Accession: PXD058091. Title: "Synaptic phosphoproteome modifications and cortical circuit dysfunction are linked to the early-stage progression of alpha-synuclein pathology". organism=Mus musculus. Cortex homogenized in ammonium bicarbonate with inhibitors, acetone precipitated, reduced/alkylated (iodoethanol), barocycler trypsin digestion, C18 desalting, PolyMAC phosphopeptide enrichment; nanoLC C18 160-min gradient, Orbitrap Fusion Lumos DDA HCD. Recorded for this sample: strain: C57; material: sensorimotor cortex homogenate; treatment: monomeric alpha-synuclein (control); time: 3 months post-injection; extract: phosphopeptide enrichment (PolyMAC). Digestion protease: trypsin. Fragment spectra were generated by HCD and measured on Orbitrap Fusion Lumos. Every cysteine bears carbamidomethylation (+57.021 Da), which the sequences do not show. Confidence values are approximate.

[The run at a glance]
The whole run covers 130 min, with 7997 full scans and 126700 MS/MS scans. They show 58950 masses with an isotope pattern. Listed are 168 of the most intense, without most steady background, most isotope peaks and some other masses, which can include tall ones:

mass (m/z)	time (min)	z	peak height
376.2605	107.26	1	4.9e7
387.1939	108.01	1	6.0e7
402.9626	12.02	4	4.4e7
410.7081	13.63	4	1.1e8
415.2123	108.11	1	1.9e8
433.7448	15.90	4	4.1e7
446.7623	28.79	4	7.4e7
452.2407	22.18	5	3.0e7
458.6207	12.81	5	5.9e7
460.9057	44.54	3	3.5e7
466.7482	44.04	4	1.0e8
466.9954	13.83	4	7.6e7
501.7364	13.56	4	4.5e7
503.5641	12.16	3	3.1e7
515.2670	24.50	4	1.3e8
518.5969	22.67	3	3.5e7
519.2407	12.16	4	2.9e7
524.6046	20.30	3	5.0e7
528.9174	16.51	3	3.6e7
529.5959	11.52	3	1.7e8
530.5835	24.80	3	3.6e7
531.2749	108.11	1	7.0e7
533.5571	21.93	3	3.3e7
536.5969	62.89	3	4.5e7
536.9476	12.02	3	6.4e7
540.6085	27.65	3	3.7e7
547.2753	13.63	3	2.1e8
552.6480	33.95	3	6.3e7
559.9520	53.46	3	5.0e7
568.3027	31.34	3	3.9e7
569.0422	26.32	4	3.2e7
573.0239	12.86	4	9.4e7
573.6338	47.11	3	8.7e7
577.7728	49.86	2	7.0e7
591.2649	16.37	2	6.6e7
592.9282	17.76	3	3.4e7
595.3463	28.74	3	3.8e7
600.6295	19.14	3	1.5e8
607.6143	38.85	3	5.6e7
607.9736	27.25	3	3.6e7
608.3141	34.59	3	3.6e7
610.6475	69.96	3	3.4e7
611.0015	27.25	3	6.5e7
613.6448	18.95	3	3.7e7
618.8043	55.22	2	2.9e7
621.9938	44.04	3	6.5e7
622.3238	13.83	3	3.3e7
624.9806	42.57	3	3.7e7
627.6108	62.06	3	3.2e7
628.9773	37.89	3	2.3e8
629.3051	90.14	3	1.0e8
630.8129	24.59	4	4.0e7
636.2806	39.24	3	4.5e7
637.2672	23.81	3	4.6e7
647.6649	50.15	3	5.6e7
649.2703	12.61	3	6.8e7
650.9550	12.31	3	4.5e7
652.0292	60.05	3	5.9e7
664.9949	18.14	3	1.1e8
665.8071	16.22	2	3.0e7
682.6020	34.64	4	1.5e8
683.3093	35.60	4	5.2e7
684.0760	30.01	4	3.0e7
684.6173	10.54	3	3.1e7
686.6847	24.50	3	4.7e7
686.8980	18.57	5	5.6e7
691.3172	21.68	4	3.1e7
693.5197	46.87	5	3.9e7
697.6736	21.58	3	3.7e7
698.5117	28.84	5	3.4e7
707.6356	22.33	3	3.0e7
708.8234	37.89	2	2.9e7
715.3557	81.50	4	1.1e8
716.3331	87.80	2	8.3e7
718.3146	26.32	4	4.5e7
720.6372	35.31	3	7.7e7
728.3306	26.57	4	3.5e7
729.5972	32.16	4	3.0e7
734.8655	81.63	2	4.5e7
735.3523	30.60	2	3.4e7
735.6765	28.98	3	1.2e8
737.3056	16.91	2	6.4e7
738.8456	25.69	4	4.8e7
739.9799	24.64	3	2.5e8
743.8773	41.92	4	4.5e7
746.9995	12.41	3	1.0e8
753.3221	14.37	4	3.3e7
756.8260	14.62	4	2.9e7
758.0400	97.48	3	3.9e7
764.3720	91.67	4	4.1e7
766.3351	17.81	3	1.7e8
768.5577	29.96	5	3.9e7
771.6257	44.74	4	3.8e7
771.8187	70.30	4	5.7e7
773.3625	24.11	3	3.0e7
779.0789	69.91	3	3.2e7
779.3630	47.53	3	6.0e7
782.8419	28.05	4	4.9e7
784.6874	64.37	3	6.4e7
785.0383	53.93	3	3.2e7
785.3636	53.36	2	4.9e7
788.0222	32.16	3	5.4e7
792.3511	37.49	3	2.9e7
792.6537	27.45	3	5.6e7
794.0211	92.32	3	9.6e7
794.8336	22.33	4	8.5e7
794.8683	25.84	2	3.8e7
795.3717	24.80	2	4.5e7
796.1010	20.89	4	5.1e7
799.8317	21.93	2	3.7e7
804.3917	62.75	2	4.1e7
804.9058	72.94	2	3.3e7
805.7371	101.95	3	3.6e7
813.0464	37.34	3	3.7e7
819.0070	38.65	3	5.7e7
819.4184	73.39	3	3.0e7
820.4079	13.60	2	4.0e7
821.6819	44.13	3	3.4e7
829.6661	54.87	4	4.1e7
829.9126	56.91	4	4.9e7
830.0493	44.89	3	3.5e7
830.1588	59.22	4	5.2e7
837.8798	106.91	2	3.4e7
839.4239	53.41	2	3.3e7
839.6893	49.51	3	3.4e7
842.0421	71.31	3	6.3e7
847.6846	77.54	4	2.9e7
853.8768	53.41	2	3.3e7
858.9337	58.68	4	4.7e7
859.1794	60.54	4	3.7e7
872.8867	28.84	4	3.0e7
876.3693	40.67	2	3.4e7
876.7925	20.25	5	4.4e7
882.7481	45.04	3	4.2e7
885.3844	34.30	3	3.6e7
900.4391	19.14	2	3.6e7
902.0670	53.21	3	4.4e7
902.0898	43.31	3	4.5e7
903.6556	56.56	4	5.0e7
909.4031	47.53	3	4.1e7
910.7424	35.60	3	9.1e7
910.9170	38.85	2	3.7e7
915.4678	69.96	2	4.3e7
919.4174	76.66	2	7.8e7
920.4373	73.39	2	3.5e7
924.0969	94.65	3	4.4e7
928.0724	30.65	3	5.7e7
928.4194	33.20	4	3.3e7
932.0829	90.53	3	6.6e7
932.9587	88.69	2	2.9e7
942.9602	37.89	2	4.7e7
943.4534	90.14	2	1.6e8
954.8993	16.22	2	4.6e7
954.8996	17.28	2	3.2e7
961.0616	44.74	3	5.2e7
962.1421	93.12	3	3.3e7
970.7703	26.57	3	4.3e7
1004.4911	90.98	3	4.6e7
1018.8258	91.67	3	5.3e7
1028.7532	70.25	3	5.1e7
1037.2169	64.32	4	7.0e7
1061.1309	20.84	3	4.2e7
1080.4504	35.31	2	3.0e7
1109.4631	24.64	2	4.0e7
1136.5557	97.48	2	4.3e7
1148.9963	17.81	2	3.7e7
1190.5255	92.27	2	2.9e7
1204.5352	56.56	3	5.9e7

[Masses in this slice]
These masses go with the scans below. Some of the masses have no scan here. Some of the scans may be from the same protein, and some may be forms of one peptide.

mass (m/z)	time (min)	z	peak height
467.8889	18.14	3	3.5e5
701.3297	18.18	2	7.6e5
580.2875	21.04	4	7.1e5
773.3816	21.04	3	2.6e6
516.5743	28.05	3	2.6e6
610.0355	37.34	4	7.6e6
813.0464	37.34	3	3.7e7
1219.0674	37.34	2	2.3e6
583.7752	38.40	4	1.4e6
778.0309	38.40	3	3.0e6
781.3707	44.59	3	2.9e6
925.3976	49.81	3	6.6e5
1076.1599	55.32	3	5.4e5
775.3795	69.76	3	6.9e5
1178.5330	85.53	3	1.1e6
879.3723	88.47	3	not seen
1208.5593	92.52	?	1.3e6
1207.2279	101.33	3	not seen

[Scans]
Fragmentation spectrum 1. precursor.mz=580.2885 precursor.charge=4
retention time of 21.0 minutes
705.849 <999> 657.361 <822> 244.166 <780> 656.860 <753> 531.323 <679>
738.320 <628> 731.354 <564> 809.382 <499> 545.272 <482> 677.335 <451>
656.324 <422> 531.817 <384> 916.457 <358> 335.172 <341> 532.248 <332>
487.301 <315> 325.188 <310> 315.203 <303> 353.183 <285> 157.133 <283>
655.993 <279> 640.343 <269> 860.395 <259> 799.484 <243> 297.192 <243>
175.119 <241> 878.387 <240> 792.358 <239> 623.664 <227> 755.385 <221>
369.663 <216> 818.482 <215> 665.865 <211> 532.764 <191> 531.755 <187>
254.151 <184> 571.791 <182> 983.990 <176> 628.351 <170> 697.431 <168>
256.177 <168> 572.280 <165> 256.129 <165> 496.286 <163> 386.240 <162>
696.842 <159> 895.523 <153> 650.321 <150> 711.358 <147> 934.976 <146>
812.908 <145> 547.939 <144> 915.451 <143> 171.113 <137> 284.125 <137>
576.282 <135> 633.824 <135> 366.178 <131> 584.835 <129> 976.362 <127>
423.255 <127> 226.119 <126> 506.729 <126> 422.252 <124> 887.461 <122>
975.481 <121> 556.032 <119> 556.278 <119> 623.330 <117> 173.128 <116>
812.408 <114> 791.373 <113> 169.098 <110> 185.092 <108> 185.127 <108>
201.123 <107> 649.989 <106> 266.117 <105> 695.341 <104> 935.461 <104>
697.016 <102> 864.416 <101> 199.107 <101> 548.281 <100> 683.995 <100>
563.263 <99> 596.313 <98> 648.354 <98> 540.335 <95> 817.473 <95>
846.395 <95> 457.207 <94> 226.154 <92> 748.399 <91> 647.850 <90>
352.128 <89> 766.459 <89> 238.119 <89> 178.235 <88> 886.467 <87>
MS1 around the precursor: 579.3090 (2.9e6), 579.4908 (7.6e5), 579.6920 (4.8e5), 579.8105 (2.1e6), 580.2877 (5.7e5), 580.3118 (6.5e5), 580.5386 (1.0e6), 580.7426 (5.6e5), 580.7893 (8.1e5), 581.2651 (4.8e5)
Rank 1: PGPTPSGTNVGSSGRS(ph)PSKAVAAR (75%); alternatively PGPTPSGTNVGSS(ph)GRSPSKAVAAR (10%); alternatively something unlisted (15%)
The peaks do not settle the modification site.
From: Protein transport protein Sec61 subunit beta (Sec61b, Q9CQS8)
Ions assigned (best match): 705.849 [y14++], 657.361 [y14-H3PO4++ isotope], 656.860 [y14-H3PO4++], 809.382 [b9], 677.335 [y13++], 656.324 [y20+++ isotope], 335.172 [b4-H2O], 487.301 [y5], 325.188 [a4], 353.183 [b4], 655.993 [y20+++], 799.484 [y8], 175.119 [y1], 792.358 [b9-NH3], 755.385 [y15++], 628.351 [y13-H3PO4++], 256.129 [int GPT], 386.240 [int SKAV], 696.842 [y14-H2O++], 812.908 [y16++ isotope], 576.282 [b7-H2O], 633.824 [y12++], 584.835 [y12-H3PO4++], 556.278 [int PSGTNV], 812.408 [y16++], 791.373 [b9-H2O], 695.341 [b8], 457.207 [int PSGTN], 238.119 [int GPT-H2O]

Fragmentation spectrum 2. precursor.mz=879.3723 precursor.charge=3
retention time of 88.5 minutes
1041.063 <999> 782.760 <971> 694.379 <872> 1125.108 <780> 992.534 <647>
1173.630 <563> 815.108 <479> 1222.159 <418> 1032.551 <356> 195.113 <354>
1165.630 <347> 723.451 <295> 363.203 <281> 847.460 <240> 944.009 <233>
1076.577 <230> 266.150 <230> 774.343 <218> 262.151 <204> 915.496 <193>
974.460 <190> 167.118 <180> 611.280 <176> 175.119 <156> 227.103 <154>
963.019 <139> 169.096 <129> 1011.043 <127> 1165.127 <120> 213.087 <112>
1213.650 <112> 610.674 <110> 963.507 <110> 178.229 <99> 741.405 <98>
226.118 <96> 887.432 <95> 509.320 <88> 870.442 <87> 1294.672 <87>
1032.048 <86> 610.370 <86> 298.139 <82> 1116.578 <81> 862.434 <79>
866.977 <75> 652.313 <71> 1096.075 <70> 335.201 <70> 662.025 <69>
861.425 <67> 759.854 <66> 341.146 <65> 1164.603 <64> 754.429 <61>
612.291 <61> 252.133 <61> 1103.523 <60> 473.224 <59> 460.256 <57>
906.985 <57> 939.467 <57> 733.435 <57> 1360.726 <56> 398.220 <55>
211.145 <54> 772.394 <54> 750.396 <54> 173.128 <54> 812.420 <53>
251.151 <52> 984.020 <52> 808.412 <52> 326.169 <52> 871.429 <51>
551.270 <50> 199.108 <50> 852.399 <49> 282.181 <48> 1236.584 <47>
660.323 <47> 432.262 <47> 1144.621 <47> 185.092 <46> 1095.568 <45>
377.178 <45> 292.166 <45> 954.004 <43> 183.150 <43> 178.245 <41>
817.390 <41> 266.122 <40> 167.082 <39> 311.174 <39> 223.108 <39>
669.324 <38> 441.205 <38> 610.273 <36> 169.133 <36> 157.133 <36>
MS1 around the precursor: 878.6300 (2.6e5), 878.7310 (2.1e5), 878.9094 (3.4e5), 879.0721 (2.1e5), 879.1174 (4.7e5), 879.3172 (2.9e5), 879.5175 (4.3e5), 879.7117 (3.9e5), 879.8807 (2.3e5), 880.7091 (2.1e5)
Rank 1: RAPLATMES(ph)LS(ph)DTESLYSFDSR (50%); alternatively RAPLATMES(ph)LSDT(ph)ESLYSFDSR (25%); alternatively RAPLATMESLS(ph)DT(ph)ESLYSFDSR (10%)
The peaks do not settle the modification site.
From: Diacylglycerol lipase-alpha (Dagla, Q6WQJ1)
Ions assigned (best match): 774.343 [y6], 262.151 [y2], 974.460 [y8], 611.280 [y5], 175.119 [y1], 741.405 [b7], 887.432 [y7], 509.320 [b5], 870.442 [b8], 610.370 [b6], 939.467 [b9-H3PO4], 377.178 [y3]

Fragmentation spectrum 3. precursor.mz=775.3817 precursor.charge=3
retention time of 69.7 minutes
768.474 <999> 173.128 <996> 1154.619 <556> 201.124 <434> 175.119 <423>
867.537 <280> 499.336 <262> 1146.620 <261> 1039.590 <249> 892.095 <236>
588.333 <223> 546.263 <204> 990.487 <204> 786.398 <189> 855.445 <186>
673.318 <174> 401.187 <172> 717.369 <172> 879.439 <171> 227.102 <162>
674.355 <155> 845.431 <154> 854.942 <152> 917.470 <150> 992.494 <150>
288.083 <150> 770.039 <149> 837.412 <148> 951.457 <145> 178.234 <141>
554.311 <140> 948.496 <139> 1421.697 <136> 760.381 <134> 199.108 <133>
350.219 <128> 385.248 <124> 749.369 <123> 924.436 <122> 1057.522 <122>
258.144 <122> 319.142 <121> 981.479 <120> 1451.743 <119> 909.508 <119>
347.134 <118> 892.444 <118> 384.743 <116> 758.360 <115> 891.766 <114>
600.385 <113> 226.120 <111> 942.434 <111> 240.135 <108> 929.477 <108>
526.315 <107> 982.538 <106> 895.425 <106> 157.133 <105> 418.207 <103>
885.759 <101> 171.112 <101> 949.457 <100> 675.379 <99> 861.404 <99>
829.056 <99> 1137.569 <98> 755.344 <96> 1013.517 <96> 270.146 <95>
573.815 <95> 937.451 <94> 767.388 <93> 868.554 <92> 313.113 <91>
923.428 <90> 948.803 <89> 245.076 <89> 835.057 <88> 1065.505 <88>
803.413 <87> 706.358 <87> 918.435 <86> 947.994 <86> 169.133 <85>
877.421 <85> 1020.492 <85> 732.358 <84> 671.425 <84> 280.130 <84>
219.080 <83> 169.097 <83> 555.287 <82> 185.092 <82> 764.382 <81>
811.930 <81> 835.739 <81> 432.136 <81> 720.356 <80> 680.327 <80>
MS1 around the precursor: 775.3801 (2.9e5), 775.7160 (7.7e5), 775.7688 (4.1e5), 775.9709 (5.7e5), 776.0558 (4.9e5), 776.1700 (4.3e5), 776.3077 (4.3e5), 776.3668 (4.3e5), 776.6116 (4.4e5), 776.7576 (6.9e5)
Rank 1: SLMS(ph)VSGIESVN(deam)GDVPATPVKR (90%)
From: RELT-like protein 1 (Rell1, Q8K2J7)
Ions assigned: 768.474 [y7], 173.128 [a2], 1154.619 [y11], 201.124 [b2], 175.119 [y1], 867.537 [y8], 499.336 [y4], 1039.590 [y10], 855.445 [y17-NH3++], 401.187 [b4-H3PO4], 854.942 [y17-H2O++], 288.083 [int N(deam)GD], 948.496 [y19-H3PO4++ isotope], 258.144 [int SGI], 1451.743 [y14-H2O], 384.743 [y7++], 600.385 [y5], 240.135 [int SGI-H2O], 1013.517 [y20-H3PO4++], 270.146 [int PAT], 947.994 [y19-H3PO4++], 671.425 [y6], 811.930 [y16-NH3++]

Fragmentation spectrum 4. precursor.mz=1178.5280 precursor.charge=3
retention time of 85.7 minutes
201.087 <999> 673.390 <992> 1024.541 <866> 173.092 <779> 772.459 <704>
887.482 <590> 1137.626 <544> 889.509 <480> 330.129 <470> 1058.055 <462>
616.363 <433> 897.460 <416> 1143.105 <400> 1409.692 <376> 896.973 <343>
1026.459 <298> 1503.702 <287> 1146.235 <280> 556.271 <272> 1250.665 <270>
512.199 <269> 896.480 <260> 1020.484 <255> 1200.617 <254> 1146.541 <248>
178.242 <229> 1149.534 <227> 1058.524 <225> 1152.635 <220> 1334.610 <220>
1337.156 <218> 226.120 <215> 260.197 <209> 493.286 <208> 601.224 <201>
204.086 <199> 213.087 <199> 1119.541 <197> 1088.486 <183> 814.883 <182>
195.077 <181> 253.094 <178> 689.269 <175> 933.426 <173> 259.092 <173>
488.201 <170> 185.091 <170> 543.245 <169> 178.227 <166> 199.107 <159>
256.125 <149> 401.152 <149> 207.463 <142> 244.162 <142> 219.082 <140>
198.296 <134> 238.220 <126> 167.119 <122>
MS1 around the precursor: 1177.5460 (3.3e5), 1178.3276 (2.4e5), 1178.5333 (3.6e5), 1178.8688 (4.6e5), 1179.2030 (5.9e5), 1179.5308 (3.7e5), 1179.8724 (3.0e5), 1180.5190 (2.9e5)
Rank 1: AEETGMSSEDDGLPRS(ph)PPEMSLLHDVGPGTTIK (55%); alternatively AEETGMSS(ph)EDDGLPRSPPEMSLLHDVGPGTTIK (15%); alternatively AEETGMS(ph)SEDDGLPRSPPEMSLLHDVGPGTTIK (10%); alternatively AEETGMSSEDDGLPRSPPEMS(ph)LLHDVGPGTTIK (5%); alternatively something unlisted (15%)
The peaks do not settle the modification site.
From: Capping protein inhibiting regulator of actin like (Cracdl, E9Q3M9)
Ions assigned (best match): 201.087 [b2], 673.390 [y7], 1024.541 [y10], 173.092 [a2], 772.459 [y8], 887.482 [y9], 1137.626 [y11], 330.129 [b3], 616.363 [y6], 260.197 [y2], 601.224 [b6-H2O], 253.094 [int HD], 259.092 [int EE], 488.201 [b5], 219.082 [int MS]

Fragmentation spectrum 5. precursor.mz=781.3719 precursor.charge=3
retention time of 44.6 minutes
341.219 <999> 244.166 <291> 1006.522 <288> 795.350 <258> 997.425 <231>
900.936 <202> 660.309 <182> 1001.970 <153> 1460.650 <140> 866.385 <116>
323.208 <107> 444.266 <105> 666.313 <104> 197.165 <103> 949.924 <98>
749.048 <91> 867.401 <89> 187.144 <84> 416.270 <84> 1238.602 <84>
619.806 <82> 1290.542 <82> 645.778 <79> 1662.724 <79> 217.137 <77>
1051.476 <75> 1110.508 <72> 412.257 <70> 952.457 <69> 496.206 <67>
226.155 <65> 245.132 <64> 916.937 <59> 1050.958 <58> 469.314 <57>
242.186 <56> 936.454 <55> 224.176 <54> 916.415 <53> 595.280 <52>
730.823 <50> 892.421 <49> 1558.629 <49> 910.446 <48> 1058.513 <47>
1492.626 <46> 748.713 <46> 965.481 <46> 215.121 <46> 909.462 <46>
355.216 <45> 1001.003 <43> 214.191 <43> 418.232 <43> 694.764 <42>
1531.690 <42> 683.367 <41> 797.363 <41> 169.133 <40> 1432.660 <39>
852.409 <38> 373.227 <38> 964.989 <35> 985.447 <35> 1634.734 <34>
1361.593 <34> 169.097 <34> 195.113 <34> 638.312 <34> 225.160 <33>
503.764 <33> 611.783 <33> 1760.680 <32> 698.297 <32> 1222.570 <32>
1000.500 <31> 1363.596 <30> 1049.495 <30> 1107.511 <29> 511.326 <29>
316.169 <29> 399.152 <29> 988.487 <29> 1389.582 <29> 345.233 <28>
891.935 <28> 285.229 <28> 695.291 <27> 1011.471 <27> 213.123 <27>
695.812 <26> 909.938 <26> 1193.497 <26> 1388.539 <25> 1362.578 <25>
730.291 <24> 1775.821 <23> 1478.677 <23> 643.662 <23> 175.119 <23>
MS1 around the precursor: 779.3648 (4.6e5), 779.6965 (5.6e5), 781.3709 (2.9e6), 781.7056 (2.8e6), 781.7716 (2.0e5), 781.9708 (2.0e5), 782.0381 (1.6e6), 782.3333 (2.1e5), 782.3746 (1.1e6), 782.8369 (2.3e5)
Rank 1: KIMAPPERDMS(ph)PPEGDVAPPK (99%)
From: Capping protein inhibiting regulator of actin like (Cracdl, E9Q3M9)
Ions assigned: 341.219 [y3], 244.166 [y2], 1006.522 [y10], 900.936 [y17-H3PO4++], 1001.970 [y19-H3PO4++], 323.208 [y3-H2O], 444.266 [b4], 949.924 [y17++], 749.048 [prec-H3PO4+++ isotope], 867.401 [b16-H3PO4++], 416.270 [a4], 1238.602 [b11-H3PO4], 619.806 [b11-H3PO4++], 217.137 [int IM-CO], 412.257 [y4], 952.457 [b18-H3PO4++], 496.206 [int PPEGD], 226.155 [y2-H2O], 245.132 [int IM], 916.937 [b17-H3PO4++], 1050.958 [y19++], 242.186 [b2], 936.454 [y18-H3PO4++], 224.176 [b2-H2O], 1058.513 [y20-H3PO4++], 748.713 [prec-H3PO4+++], 909.462 [y9], 355.216 [b3-H2O], 214.191 [a2], 683.367 [y7], 852.409 [y16-H3PO4++], 373.227 [b3], 985.447 [y18++], 169.097 [int AP], 195.113 [int PP], 225.160 [b2-NH3], 503.764 [y10++], 1107.511 [y20++], 511.326 [y5], 316.169 [int IMA], 399.152 [int PEGD], 345.233 [a3]

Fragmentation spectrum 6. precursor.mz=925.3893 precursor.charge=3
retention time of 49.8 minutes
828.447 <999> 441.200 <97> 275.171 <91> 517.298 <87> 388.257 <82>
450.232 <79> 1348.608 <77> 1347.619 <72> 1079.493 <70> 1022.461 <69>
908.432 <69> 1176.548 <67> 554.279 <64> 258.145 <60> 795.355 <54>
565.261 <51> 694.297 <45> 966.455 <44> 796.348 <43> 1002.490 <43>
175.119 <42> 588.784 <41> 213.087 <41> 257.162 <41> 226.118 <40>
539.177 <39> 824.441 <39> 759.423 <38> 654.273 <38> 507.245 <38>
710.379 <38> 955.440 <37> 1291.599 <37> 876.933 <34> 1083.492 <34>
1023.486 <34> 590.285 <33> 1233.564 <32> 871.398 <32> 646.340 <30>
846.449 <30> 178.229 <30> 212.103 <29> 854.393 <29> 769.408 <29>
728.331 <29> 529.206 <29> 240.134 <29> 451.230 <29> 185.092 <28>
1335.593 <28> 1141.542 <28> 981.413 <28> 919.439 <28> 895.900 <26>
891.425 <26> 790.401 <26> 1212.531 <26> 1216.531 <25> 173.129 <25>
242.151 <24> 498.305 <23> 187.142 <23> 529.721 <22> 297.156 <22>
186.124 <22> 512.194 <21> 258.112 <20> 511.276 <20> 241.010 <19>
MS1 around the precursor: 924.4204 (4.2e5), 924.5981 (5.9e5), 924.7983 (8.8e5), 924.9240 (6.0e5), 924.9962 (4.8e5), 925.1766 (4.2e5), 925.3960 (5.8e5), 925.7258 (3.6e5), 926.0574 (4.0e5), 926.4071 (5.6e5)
Rank 1: S(ph)LSCHSVGSMDSVGGGPGGGLTEDSSTR (25%); alternatively SLSCHS(ph)VGSMDSVGGGPGGGLTEDSSTR (20%); alternatively SLSCHSVGSMDS(ph)VGGGPGGGLTEDSSTR (20%); alternatively SLSCHSVGS(ph)MDSVGGGPGGGLTEDSSTR (10%); alternatively something unlisted (25%)
The peaks do not settle the modification site.
From: Neuronal tyrosine-phosphorylated phosphoinositide-3-kinase adapter 1 (Nyap1, Q6PFX7), if the peptide is right
Ions assigned (best match): 450.232 [y4], 1347.619 [y15], 1079.493 [y11], 1022.461 [y10], 908.432 [y8], 1176.548 [y12], 795.355 [y7], 565.261 [y5], 694.297 [y6], 175.119 [y1], 588.784 [y12++], 654.273 [b6-H3PO4], 1233.564 [y13], 212.103 [int GGP], 981.413 [b21-H2O++], 1216.531 [y13-NH3]

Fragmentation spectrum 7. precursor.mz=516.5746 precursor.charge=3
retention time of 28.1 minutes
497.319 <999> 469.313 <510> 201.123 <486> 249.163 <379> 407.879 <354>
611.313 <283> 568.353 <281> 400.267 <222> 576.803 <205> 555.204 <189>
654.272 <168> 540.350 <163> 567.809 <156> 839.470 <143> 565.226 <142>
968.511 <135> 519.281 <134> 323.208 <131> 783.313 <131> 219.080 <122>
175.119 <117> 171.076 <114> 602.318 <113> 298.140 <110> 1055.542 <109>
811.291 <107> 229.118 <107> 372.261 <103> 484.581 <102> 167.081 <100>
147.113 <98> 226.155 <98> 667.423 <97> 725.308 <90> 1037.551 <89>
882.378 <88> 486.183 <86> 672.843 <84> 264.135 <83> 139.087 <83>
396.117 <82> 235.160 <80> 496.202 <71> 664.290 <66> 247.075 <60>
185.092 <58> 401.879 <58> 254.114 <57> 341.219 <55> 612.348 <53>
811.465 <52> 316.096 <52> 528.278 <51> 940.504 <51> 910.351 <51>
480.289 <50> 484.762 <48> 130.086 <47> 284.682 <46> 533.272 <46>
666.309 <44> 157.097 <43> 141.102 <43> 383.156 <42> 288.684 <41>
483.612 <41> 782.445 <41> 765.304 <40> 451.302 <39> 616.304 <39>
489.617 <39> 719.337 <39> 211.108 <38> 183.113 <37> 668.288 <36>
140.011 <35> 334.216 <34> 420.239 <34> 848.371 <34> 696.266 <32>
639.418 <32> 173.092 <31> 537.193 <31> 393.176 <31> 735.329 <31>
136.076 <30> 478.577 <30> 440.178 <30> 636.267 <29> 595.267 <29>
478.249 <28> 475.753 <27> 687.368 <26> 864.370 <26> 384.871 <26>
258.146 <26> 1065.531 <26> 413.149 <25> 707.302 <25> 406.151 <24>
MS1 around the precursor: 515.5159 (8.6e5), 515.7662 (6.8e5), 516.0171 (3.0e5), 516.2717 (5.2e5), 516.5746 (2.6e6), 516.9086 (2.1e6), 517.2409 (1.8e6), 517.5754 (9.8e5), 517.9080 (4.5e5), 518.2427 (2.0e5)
Rank 1: DLS(ph)PSEGDVAPPKR (99%)
From: Capping protein inhibiting regulator of actin like (Cracdl, E9Q3M9)
Ions assigned: 497.319 [y4], 201.123 [a2], 249.163 [y4++], 611.313 [y12-H3PO4++], 568.353 [y5], 400.267 [y3], 576.803 [y11++], 839.470 [y8], 968.511 [y9], 323.208 [int PPK], 783.313 [b8-H3PO4], 175.119 [y1], 298.140 [b3-H3PO4], 1055.542 [y10], 229.118 [b2], 167.081 [int PS-H2O], 226.155 [int PK], 667.423 [y6], 882.378 [b9-H3PO4], 486.183 [int PSEGD], 396.117 [b3], 185.092 [int PS], 528.278 [y10++], 480.289 [y4-NH3], 484.762 [y9++], 284.682 [y5++], 157.097 [int PS-CO], 782.445 [y7], 211.108 [b2-H2O], 668.288 [b7-H3PO4], 334.216 [y6++], 420.239 [y8++], 475.753 [y9-H2O++], 384.871 [y11+++]

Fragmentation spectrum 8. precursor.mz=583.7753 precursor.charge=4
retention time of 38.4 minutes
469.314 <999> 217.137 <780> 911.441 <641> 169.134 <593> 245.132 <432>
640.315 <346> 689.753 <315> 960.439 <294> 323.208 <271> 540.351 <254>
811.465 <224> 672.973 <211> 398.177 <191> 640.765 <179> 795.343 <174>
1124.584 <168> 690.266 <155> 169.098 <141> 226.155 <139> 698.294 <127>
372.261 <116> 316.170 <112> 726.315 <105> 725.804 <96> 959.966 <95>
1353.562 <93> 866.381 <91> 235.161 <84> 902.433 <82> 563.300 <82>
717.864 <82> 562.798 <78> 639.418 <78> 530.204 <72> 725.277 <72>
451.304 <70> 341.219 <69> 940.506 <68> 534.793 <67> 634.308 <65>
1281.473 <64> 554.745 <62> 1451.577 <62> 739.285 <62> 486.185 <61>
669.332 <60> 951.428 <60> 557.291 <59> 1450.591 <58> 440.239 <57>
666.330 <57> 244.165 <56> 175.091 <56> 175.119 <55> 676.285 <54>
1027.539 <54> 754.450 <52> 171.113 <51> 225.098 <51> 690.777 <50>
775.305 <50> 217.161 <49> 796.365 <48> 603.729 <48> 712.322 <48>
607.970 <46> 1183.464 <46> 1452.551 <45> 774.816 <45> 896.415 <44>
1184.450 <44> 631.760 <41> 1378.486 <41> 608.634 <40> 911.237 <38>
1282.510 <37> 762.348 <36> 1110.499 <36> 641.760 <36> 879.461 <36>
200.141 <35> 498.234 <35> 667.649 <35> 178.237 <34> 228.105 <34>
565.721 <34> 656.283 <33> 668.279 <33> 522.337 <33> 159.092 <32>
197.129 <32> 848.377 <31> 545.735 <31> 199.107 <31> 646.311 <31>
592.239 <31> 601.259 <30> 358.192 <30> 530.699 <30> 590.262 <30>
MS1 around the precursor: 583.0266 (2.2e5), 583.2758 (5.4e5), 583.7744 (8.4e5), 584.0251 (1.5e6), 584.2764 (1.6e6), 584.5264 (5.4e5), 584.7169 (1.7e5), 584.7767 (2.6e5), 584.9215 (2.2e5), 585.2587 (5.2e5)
Rank 1: IMAPPERDMS(ph)PSEGDVAPPKK (98%)
From: Capping protein inhibiting regulator of actin like (Cracdl, E9Q3M9)
Ions assigned: 469.314 [y4], 217.137 [a2], 911.441 [y17-H3PO4++], 245.132 [b2], 960.439 [y17++], 323.208 [int PPK], 540.351 [y5], 811.465 [y8], 672.973 [y18+++], 1124.584 [y11], 169.098 [int AP], 226.155 [int PK], 372.261 [y3], 316.170 [b3], 959.966 [y18-H3PO4++], 235.161 [y4++], 563.300 [y11++ isotope], 562.798 [y11++], 639.418 [y6], 451.304 [y4-H2O], 940.506 [y9], 486.185 [int PSEGD], 951.428 [y17-H2O++], 1027.539 [y10], 754.450 [y7], 171.113 [int VA], 712.322 [b13-H3PO4++], 1110.499 [b10-H3PO4], 498.234 [int PERD], 646.311 [y12++]

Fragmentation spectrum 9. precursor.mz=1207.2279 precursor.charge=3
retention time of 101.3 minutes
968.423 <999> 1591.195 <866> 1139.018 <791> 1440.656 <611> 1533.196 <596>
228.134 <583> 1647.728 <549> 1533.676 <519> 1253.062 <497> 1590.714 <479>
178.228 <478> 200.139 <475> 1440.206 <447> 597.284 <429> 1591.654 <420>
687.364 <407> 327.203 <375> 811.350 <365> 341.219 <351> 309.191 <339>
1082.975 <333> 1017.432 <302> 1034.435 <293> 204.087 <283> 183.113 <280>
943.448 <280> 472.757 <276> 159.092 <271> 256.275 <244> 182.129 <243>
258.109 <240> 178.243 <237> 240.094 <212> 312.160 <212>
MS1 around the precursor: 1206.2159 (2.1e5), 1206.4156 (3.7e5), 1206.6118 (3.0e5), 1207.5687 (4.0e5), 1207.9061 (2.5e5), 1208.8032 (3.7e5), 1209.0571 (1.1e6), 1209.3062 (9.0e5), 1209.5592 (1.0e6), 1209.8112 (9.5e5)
Rank 1: QVVIDGETCLLDILDTAGQEEYSAMRDQYMR (90%)
From: GTPase HRas (Hras, Q61411) (or a close relative)
Ions assigned: 968.423 [y16++], 1139.018 [y19++], 1533.196 [y26++], 228.134 [b2], 1253.062 [y21++], 1590.714 [y27++], 200.139 [a2], 597.284 [y4], 327.203 [b3], 309.191 [b3-H2O], 1017.432 [y17-NH3++], 258.109 [int QE]

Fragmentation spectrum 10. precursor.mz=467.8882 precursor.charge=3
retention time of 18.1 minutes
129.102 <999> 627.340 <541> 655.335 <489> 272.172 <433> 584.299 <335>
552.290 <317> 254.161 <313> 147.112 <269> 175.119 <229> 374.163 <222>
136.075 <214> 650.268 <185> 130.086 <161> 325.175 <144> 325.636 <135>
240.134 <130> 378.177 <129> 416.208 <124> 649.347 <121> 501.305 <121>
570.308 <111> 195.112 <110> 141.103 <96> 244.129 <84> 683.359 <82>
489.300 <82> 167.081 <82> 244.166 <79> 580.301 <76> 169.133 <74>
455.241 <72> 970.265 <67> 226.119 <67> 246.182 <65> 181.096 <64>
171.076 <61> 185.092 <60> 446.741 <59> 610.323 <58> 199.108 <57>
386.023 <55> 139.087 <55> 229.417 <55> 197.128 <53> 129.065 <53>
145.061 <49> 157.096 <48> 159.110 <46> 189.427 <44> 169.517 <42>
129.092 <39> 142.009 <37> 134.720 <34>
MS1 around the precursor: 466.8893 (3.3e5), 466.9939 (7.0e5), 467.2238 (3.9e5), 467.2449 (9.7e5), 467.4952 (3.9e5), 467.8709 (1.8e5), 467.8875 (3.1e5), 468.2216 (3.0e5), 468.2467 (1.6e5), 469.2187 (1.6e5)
Rank 1: RMAGPAAPPGGS(ph)PR (99%)
From: Voltage-dependent P/Q-type calcium channel subunit alpha-1A (Cacna1a, P97445)
Ions assigned: 627.340 [a7], 655.335 [b7], 272.172 [y2], 584.299 [b6], 552.290 [y6-H3PO4], 254.161 [y2-H2O], 175.119 [y1], 374.163 [y7++], 650.268 [y6], 325.175 [y7-H3PO4++], 325.636 [y6++], 240.134 [int PAA], 416.208 [b4], 649.347 [y7-H3PO4], 455.241 [y5-H3PO4], 226.119 [int AGP]

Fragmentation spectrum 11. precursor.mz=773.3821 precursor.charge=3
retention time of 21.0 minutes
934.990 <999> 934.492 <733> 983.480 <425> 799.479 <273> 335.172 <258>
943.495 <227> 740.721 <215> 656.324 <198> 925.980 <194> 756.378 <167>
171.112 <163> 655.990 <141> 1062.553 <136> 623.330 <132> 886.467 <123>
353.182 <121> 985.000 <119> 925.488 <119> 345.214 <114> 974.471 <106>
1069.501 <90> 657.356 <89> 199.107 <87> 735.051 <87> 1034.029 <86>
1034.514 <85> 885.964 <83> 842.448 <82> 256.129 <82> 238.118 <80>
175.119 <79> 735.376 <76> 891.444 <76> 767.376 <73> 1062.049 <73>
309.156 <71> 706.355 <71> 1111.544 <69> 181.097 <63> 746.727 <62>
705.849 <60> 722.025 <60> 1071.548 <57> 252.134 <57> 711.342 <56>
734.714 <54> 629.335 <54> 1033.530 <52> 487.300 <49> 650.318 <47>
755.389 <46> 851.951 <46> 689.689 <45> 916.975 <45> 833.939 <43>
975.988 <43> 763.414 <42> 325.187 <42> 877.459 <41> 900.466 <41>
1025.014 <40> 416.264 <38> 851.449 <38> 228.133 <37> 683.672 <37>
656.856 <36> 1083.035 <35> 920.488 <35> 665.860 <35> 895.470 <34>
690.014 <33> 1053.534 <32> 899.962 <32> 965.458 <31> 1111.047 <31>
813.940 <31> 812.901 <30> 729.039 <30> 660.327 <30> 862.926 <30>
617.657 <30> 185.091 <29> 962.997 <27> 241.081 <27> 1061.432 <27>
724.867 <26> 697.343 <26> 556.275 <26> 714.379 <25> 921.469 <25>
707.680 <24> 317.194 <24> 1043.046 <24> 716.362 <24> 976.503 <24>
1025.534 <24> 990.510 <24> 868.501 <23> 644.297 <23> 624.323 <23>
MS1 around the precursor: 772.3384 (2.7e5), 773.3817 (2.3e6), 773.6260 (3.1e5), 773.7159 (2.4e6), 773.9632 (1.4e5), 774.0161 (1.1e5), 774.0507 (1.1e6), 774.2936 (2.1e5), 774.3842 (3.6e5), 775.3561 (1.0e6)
Rank 1: PGPTPSGTNVGSSGRS(ph)PSKAVAAR (90%)
From: Protein transport protein Sec61 subunit beta (Sec61b, Q9CQS8)
Ions assigned: 934.990 [y20-H3PO4++ isotope], 934.492 [y20-H3PO4++], 983.480 [y20++], 799.479 [y8], 335.172 [b4-H2O], 740.721 [prec-H3PO4+++], 1062.553 [y23-H3PO4++ isotope], 886.467 [y19-H3PO4++ isotope], 353.182 [b4], 974.471 [y20-H2O++], 1034.029 [y22-H3PO4++ isotope], 885.964 [y19-H3PO4++], 842.448 [y18-H3PO4++], 256.129 [int GPT], 238.118 [int GPT-H2O], 175.119 [y1], 891.444 [y18++], 767.376 [prec-H2O+++], 1062.049 [y23-H3PO4++], 706.355 [y14++ isotope], 1111.544 [y23++ isotope], 705.849 [y14++], 722.025 [y22+++], 252.134 [b3], 711.342 [b16-H3PO4++], 1033.530 [y22-H3PO4++], 487.300 [y5], 755.389 [y15++], 763.414 [y16-H3PO4++], 325.187 [a4], 416.264 [y4], 656.856 [y14-H3PO4++], 965.458 [b11], 1111.047 [y23++], 813.940 [y17-H3PO4++], 862.926 [y17++], 697.343 [y14-NH3++], 556.275 [int PSGTNV], 317.194 [y3], 868.501 [y9-H3PO4]

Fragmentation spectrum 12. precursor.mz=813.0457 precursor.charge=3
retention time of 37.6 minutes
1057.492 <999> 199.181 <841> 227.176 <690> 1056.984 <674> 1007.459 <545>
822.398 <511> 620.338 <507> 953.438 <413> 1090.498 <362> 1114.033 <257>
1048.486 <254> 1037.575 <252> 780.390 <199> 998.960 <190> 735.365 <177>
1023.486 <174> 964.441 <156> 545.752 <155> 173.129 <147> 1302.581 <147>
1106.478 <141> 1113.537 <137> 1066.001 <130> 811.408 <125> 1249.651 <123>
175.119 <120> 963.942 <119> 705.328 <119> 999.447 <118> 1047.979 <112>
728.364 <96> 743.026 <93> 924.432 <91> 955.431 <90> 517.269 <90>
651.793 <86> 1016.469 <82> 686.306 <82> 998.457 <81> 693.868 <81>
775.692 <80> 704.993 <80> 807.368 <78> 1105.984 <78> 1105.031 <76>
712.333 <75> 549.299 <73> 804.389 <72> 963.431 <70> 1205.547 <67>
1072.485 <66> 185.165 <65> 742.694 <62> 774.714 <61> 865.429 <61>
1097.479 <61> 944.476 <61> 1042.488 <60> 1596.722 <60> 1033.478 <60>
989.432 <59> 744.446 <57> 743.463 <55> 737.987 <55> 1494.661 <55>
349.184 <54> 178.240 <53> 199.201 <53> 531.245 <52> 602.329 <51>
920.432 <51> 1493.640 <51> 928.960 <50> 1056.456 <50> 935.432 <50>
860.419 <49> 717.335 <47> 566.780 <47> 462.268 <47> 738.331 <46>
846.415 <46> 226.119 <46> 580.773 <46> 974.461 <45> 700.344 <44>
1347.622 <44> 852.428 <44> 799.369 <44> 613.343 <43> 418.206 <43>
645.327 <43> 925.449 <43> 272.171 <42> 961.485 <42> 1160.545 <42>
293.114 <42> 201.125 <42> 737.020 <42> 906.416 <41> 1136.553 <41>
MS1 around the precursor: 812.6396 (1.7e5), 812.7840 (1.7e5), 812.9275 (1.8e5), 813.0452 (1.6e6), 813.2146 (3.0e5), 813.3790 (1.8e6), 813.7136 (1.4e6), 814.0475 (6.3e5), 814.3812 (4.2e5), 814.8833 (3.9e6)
Rank 1: ILVSSSRPQS(ph)PDHMSDASISSR (95%)
From: Capping protein inhibiting regulator of actin like (Cracdl, E9Q3M9)
Ions assigned: 1057.492 [y20-H3PO4++ isotope], 199.181 [a2], 227.176 [b2], 1056.984 [y20-H3PO4++], 1007.459 [y19-H3PO4++], 822.398 [y8], 620.338 [y6], 953.438 [y9], 1090.498 [y10], 1114.033 [y21-H3PO4++ isotope], 1037.575 [b10-H3PO4], 780.390 [prec-H3PO4+++], 735.365 [y7], 964.441 [y18-H3PO4++ isotope], 545.752 [y10++], 173.129 [int SI-CO], 1302.581 [y12], 1106.478 [y20++ isotope], 1113.537 [y21-H3PO4++], 1249.651 [b12-H3PO4], 175.119 [y1], 963.942 [y18-H3PO4++], 651.793 [y12++], 686.306 [y13-H3PO4++], 693.868 [b13-H3PO4++], 807.368 [prec-NH3+++], 1105.984 [y20++], 549.299 [y5], 804.389 [y8-H2O], 1072.485 [y10-H2O], 1596.722 [y15-H3PO4], 349.184 [y3], 602.329 [y6-H2O], 920.432 [y17-H3PO4++], 1056.456 [y19++], 935.432 [y9-H2O], 860.419 [b16-H3PO4++], 462.268 [y4], 226.119 [int PQ], 799.369 [b14-H2O++], 418.206 [int SSSR], 201.125 [int SI]

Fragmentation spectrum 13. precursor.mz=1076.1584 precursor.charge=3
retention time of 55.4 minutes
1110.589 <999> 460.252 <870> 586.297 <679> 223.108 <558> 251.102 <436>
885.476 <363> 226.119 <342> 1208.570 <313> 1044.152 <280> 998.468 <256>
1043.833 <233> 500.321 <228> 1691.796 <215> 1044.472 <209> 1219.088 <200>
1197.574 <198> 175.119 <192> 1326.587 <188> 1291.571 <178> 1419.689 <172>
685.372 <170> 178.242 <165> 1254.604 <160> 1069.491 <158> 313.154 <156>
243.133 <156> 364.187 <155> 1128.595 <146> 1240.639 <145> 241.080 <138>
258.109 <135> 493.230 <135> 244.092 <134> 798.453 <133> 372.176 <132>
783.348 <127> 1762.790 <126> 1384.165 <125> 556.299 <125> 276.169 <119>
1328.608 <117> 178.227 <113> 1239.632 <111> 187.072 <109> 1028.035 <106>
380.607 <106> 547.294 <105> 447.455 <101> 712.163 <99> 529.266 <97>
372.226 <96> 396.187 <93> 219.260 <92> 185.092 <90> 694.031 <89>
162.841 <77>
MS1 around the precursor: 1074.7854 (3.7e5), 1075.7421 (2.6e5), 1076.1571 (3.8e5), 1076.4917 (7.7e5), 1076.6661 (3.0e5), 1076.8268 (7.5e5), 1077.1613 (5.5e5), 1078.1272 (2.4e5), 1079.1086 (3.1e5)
Rank 1: SYLEEAPERSEGVQDAQEPQSLVGS(ph)PSTR (99%)
From: Rho guanine nucleotide exchange factor 12 (Arhgef12, F8VQN6)
Ions assigned: 1110.589 [y11-H3PO4], 460.252 [y4], 586.297 [y6-H3PO4], 223.108 [a2], 251.102 [b2], 885.476 [y9-H3PO4], 226.119 [int PQ], 1208.570 [y11], 175.119 [y1], 1291.571 [b11], 685.372 [y7-H3PO4], 313.154 [int PQS], 243.133 [int LE], 364.187 [b3], 1240.639 [y12-H3PO4 isotope], 258.109 [int QE], 493.230 [b4], 244.092 [int QD], 798.453 [y8-H3PO4], 372.176 [int LEE], 783.348 [y7], 1762.790 [y16-NH3], 276.169 [y2], 1239.632 [y12-H3PO4], 187.072 [int EG], 529.266 [y5-H3PO4], 185.092 [int PS]

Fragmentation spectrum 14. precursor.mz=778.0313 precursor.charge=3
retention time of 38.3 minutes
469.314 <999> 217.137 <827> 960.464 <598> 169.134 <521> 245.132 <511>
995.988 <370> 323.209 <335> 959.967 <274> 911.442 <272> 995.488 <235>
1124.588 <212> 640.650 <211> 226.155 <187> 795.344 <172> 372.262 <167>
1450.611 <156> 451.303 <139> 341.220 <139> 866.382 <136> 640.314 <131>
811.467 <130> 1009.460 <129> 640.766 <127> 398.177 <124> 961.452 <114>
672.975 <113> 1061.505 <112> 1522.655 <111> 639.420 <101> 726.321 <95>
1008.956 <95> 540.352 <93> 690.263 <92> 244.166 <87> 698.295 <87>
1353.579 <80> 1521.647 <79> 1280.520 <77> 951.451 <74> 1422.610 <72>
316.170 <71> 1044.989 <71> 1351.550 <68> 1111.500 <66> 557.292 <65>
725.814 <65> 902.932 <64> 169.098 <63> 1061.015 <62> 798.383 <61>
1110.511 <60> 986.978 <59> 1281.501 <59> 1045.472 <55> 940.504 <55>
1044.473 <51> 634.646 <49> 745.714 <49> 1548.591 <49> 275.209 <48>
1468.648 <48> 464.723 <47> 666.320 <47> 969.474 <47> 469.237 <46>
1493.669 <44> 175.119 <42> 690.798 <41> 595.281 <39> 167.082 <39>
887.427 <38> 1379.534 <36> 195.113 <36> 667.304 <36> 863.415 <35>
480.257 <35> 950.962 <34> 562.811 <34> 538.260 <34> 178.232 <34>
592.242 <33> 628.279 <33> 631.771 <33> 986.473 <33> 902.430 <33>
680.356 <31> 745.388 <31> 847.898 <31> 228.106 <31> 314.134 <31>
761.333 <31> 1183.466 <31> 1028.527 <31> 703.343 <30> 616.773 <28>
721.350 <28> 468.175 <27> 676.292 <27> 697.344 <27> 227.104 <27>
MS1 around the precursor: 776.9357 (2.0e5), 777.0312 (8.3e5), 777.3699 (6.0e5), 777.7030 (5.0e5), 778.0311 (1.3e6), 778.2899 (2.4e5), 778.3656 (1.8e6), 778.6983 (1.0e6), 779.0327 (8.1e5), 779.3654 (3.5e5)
Same neutral mass as scan 8, in a different charge state and at about the same time. The peaks in common include scan 8's y4, y5, y6, y8, y9, y11, y11++ and y18+++.
Rank 1: IMAPPERDMS(ph)PSEGDVAPPKK (98%)
From: Capping protein inhibiting regulator of actin like (Cracdl, E9Q3M9)
Ions assigned: 469.314 [y4], 217.137 [a2], 960.464 [y18-H3PO4++ isotope], 245.132 [b2], 995.988 [y19-H3PO4++ isotope], 323.209 [int PPK], 959.967 [y18-H3PO4++], 911.442 [y17-H3PO4++], 995.488 [y19-H3PO4++], 1124.588 [y11], 372.262 [y3], 451.303 [y4-H2O], 811.467 [y8], 1009.460 [y18++ isotope], 672.975 [y18+++], 639.420 [y6], 726.321 [int PPERDM], 1008.956 [y18++], 540.352 [y5], 316.170 [b3], 1061.015 [y20-H3PO4++], 1110.511 [b10-H3PO4], 940.504 [y9], 1044.473 [y19++], 275.209 [y2], 595.281 [int PPERD], 480.257 [int PPER], 562.811 [y11++], 314.134 [int PSE]

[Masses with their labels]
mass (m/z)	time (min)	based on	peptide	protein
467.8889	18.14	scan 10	RMAGPAAPPGGS(ph)PR	Cacna1a
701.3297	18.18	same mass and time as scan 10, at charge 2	RMAGPAAPPGGS(ph)PR	Cacna1a
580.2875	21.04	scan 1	PGPTPSGTNVGSSGRS(ph)PSKAVAAR (site uncertain)	Sec61b
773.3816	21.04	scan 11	PGPTPSGTNVGSSGRS(ph)PSKAVAAR	Sec61b
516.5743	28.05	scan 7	DLS(ph)PSEGDVAPPKR	Cracdl
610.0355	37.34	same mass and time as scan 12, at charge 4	ILVSSSRPQS(ph)PDHMSDASISSR	Cracdl
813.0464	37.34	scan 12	ILVSSSRPQS(ph)PDHMSDASISSR	Cracdl
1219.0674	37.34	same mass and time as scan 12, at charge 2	ILVSSSRPQS(ph)PDHMSDASISSR	Cracdl
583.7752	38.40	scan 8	IMAPPERDMS(ph)PSEGDVAPPKK	Cracdl
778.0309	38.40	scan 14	IMAPPERDMS(ph)PSEGDVAPPKK	Cracdl
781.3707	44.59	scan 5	KIMAPPERDMS(ph)PPEGDVAPPK	Cracdl
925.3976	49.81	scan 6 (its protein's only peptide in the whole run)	S(ph)LSCHSVGSMDSVGGGPGGGLTEDSSTR (only a guess)	Nyap1, if the peptide is right (rests on one peptide)
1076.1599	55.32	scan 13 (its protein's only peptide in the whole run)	SYLEEAPERSEGVQDAQEPQSLVGS(ph)PSTR	Arhgef12 (rests on one peptide)
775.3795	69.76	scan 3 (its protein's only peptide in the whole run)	SLMS(ph)VSGIESVN(deam)GDVPATPVKR	Rell1 (rests on one peptide)
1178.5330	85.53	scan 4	AEETGMSSEDDGLPRS(ph)PPEMSLLHDVGPGTTIK (site uncertain)	Cracdl
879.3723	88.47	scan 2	RAPLATMES(ph)LS(ph)DTESLYSFDSR (site uncertain)	Dagla
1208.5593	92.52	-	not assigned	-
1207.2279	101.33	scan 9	QVVIDGETCLLDILDTAGQEEYSAMRDQYMR	Hras (or a close relative)

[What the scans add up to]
- Scans 4, 5, 7, 8, 12 and 14: 5 peptides of Capping protein inhibiting regulator of actin like (Cracdl, E9Q3M9). These scans cover residues 147-201, 518-538, 561-581 and 610-623 of its 1175 residues.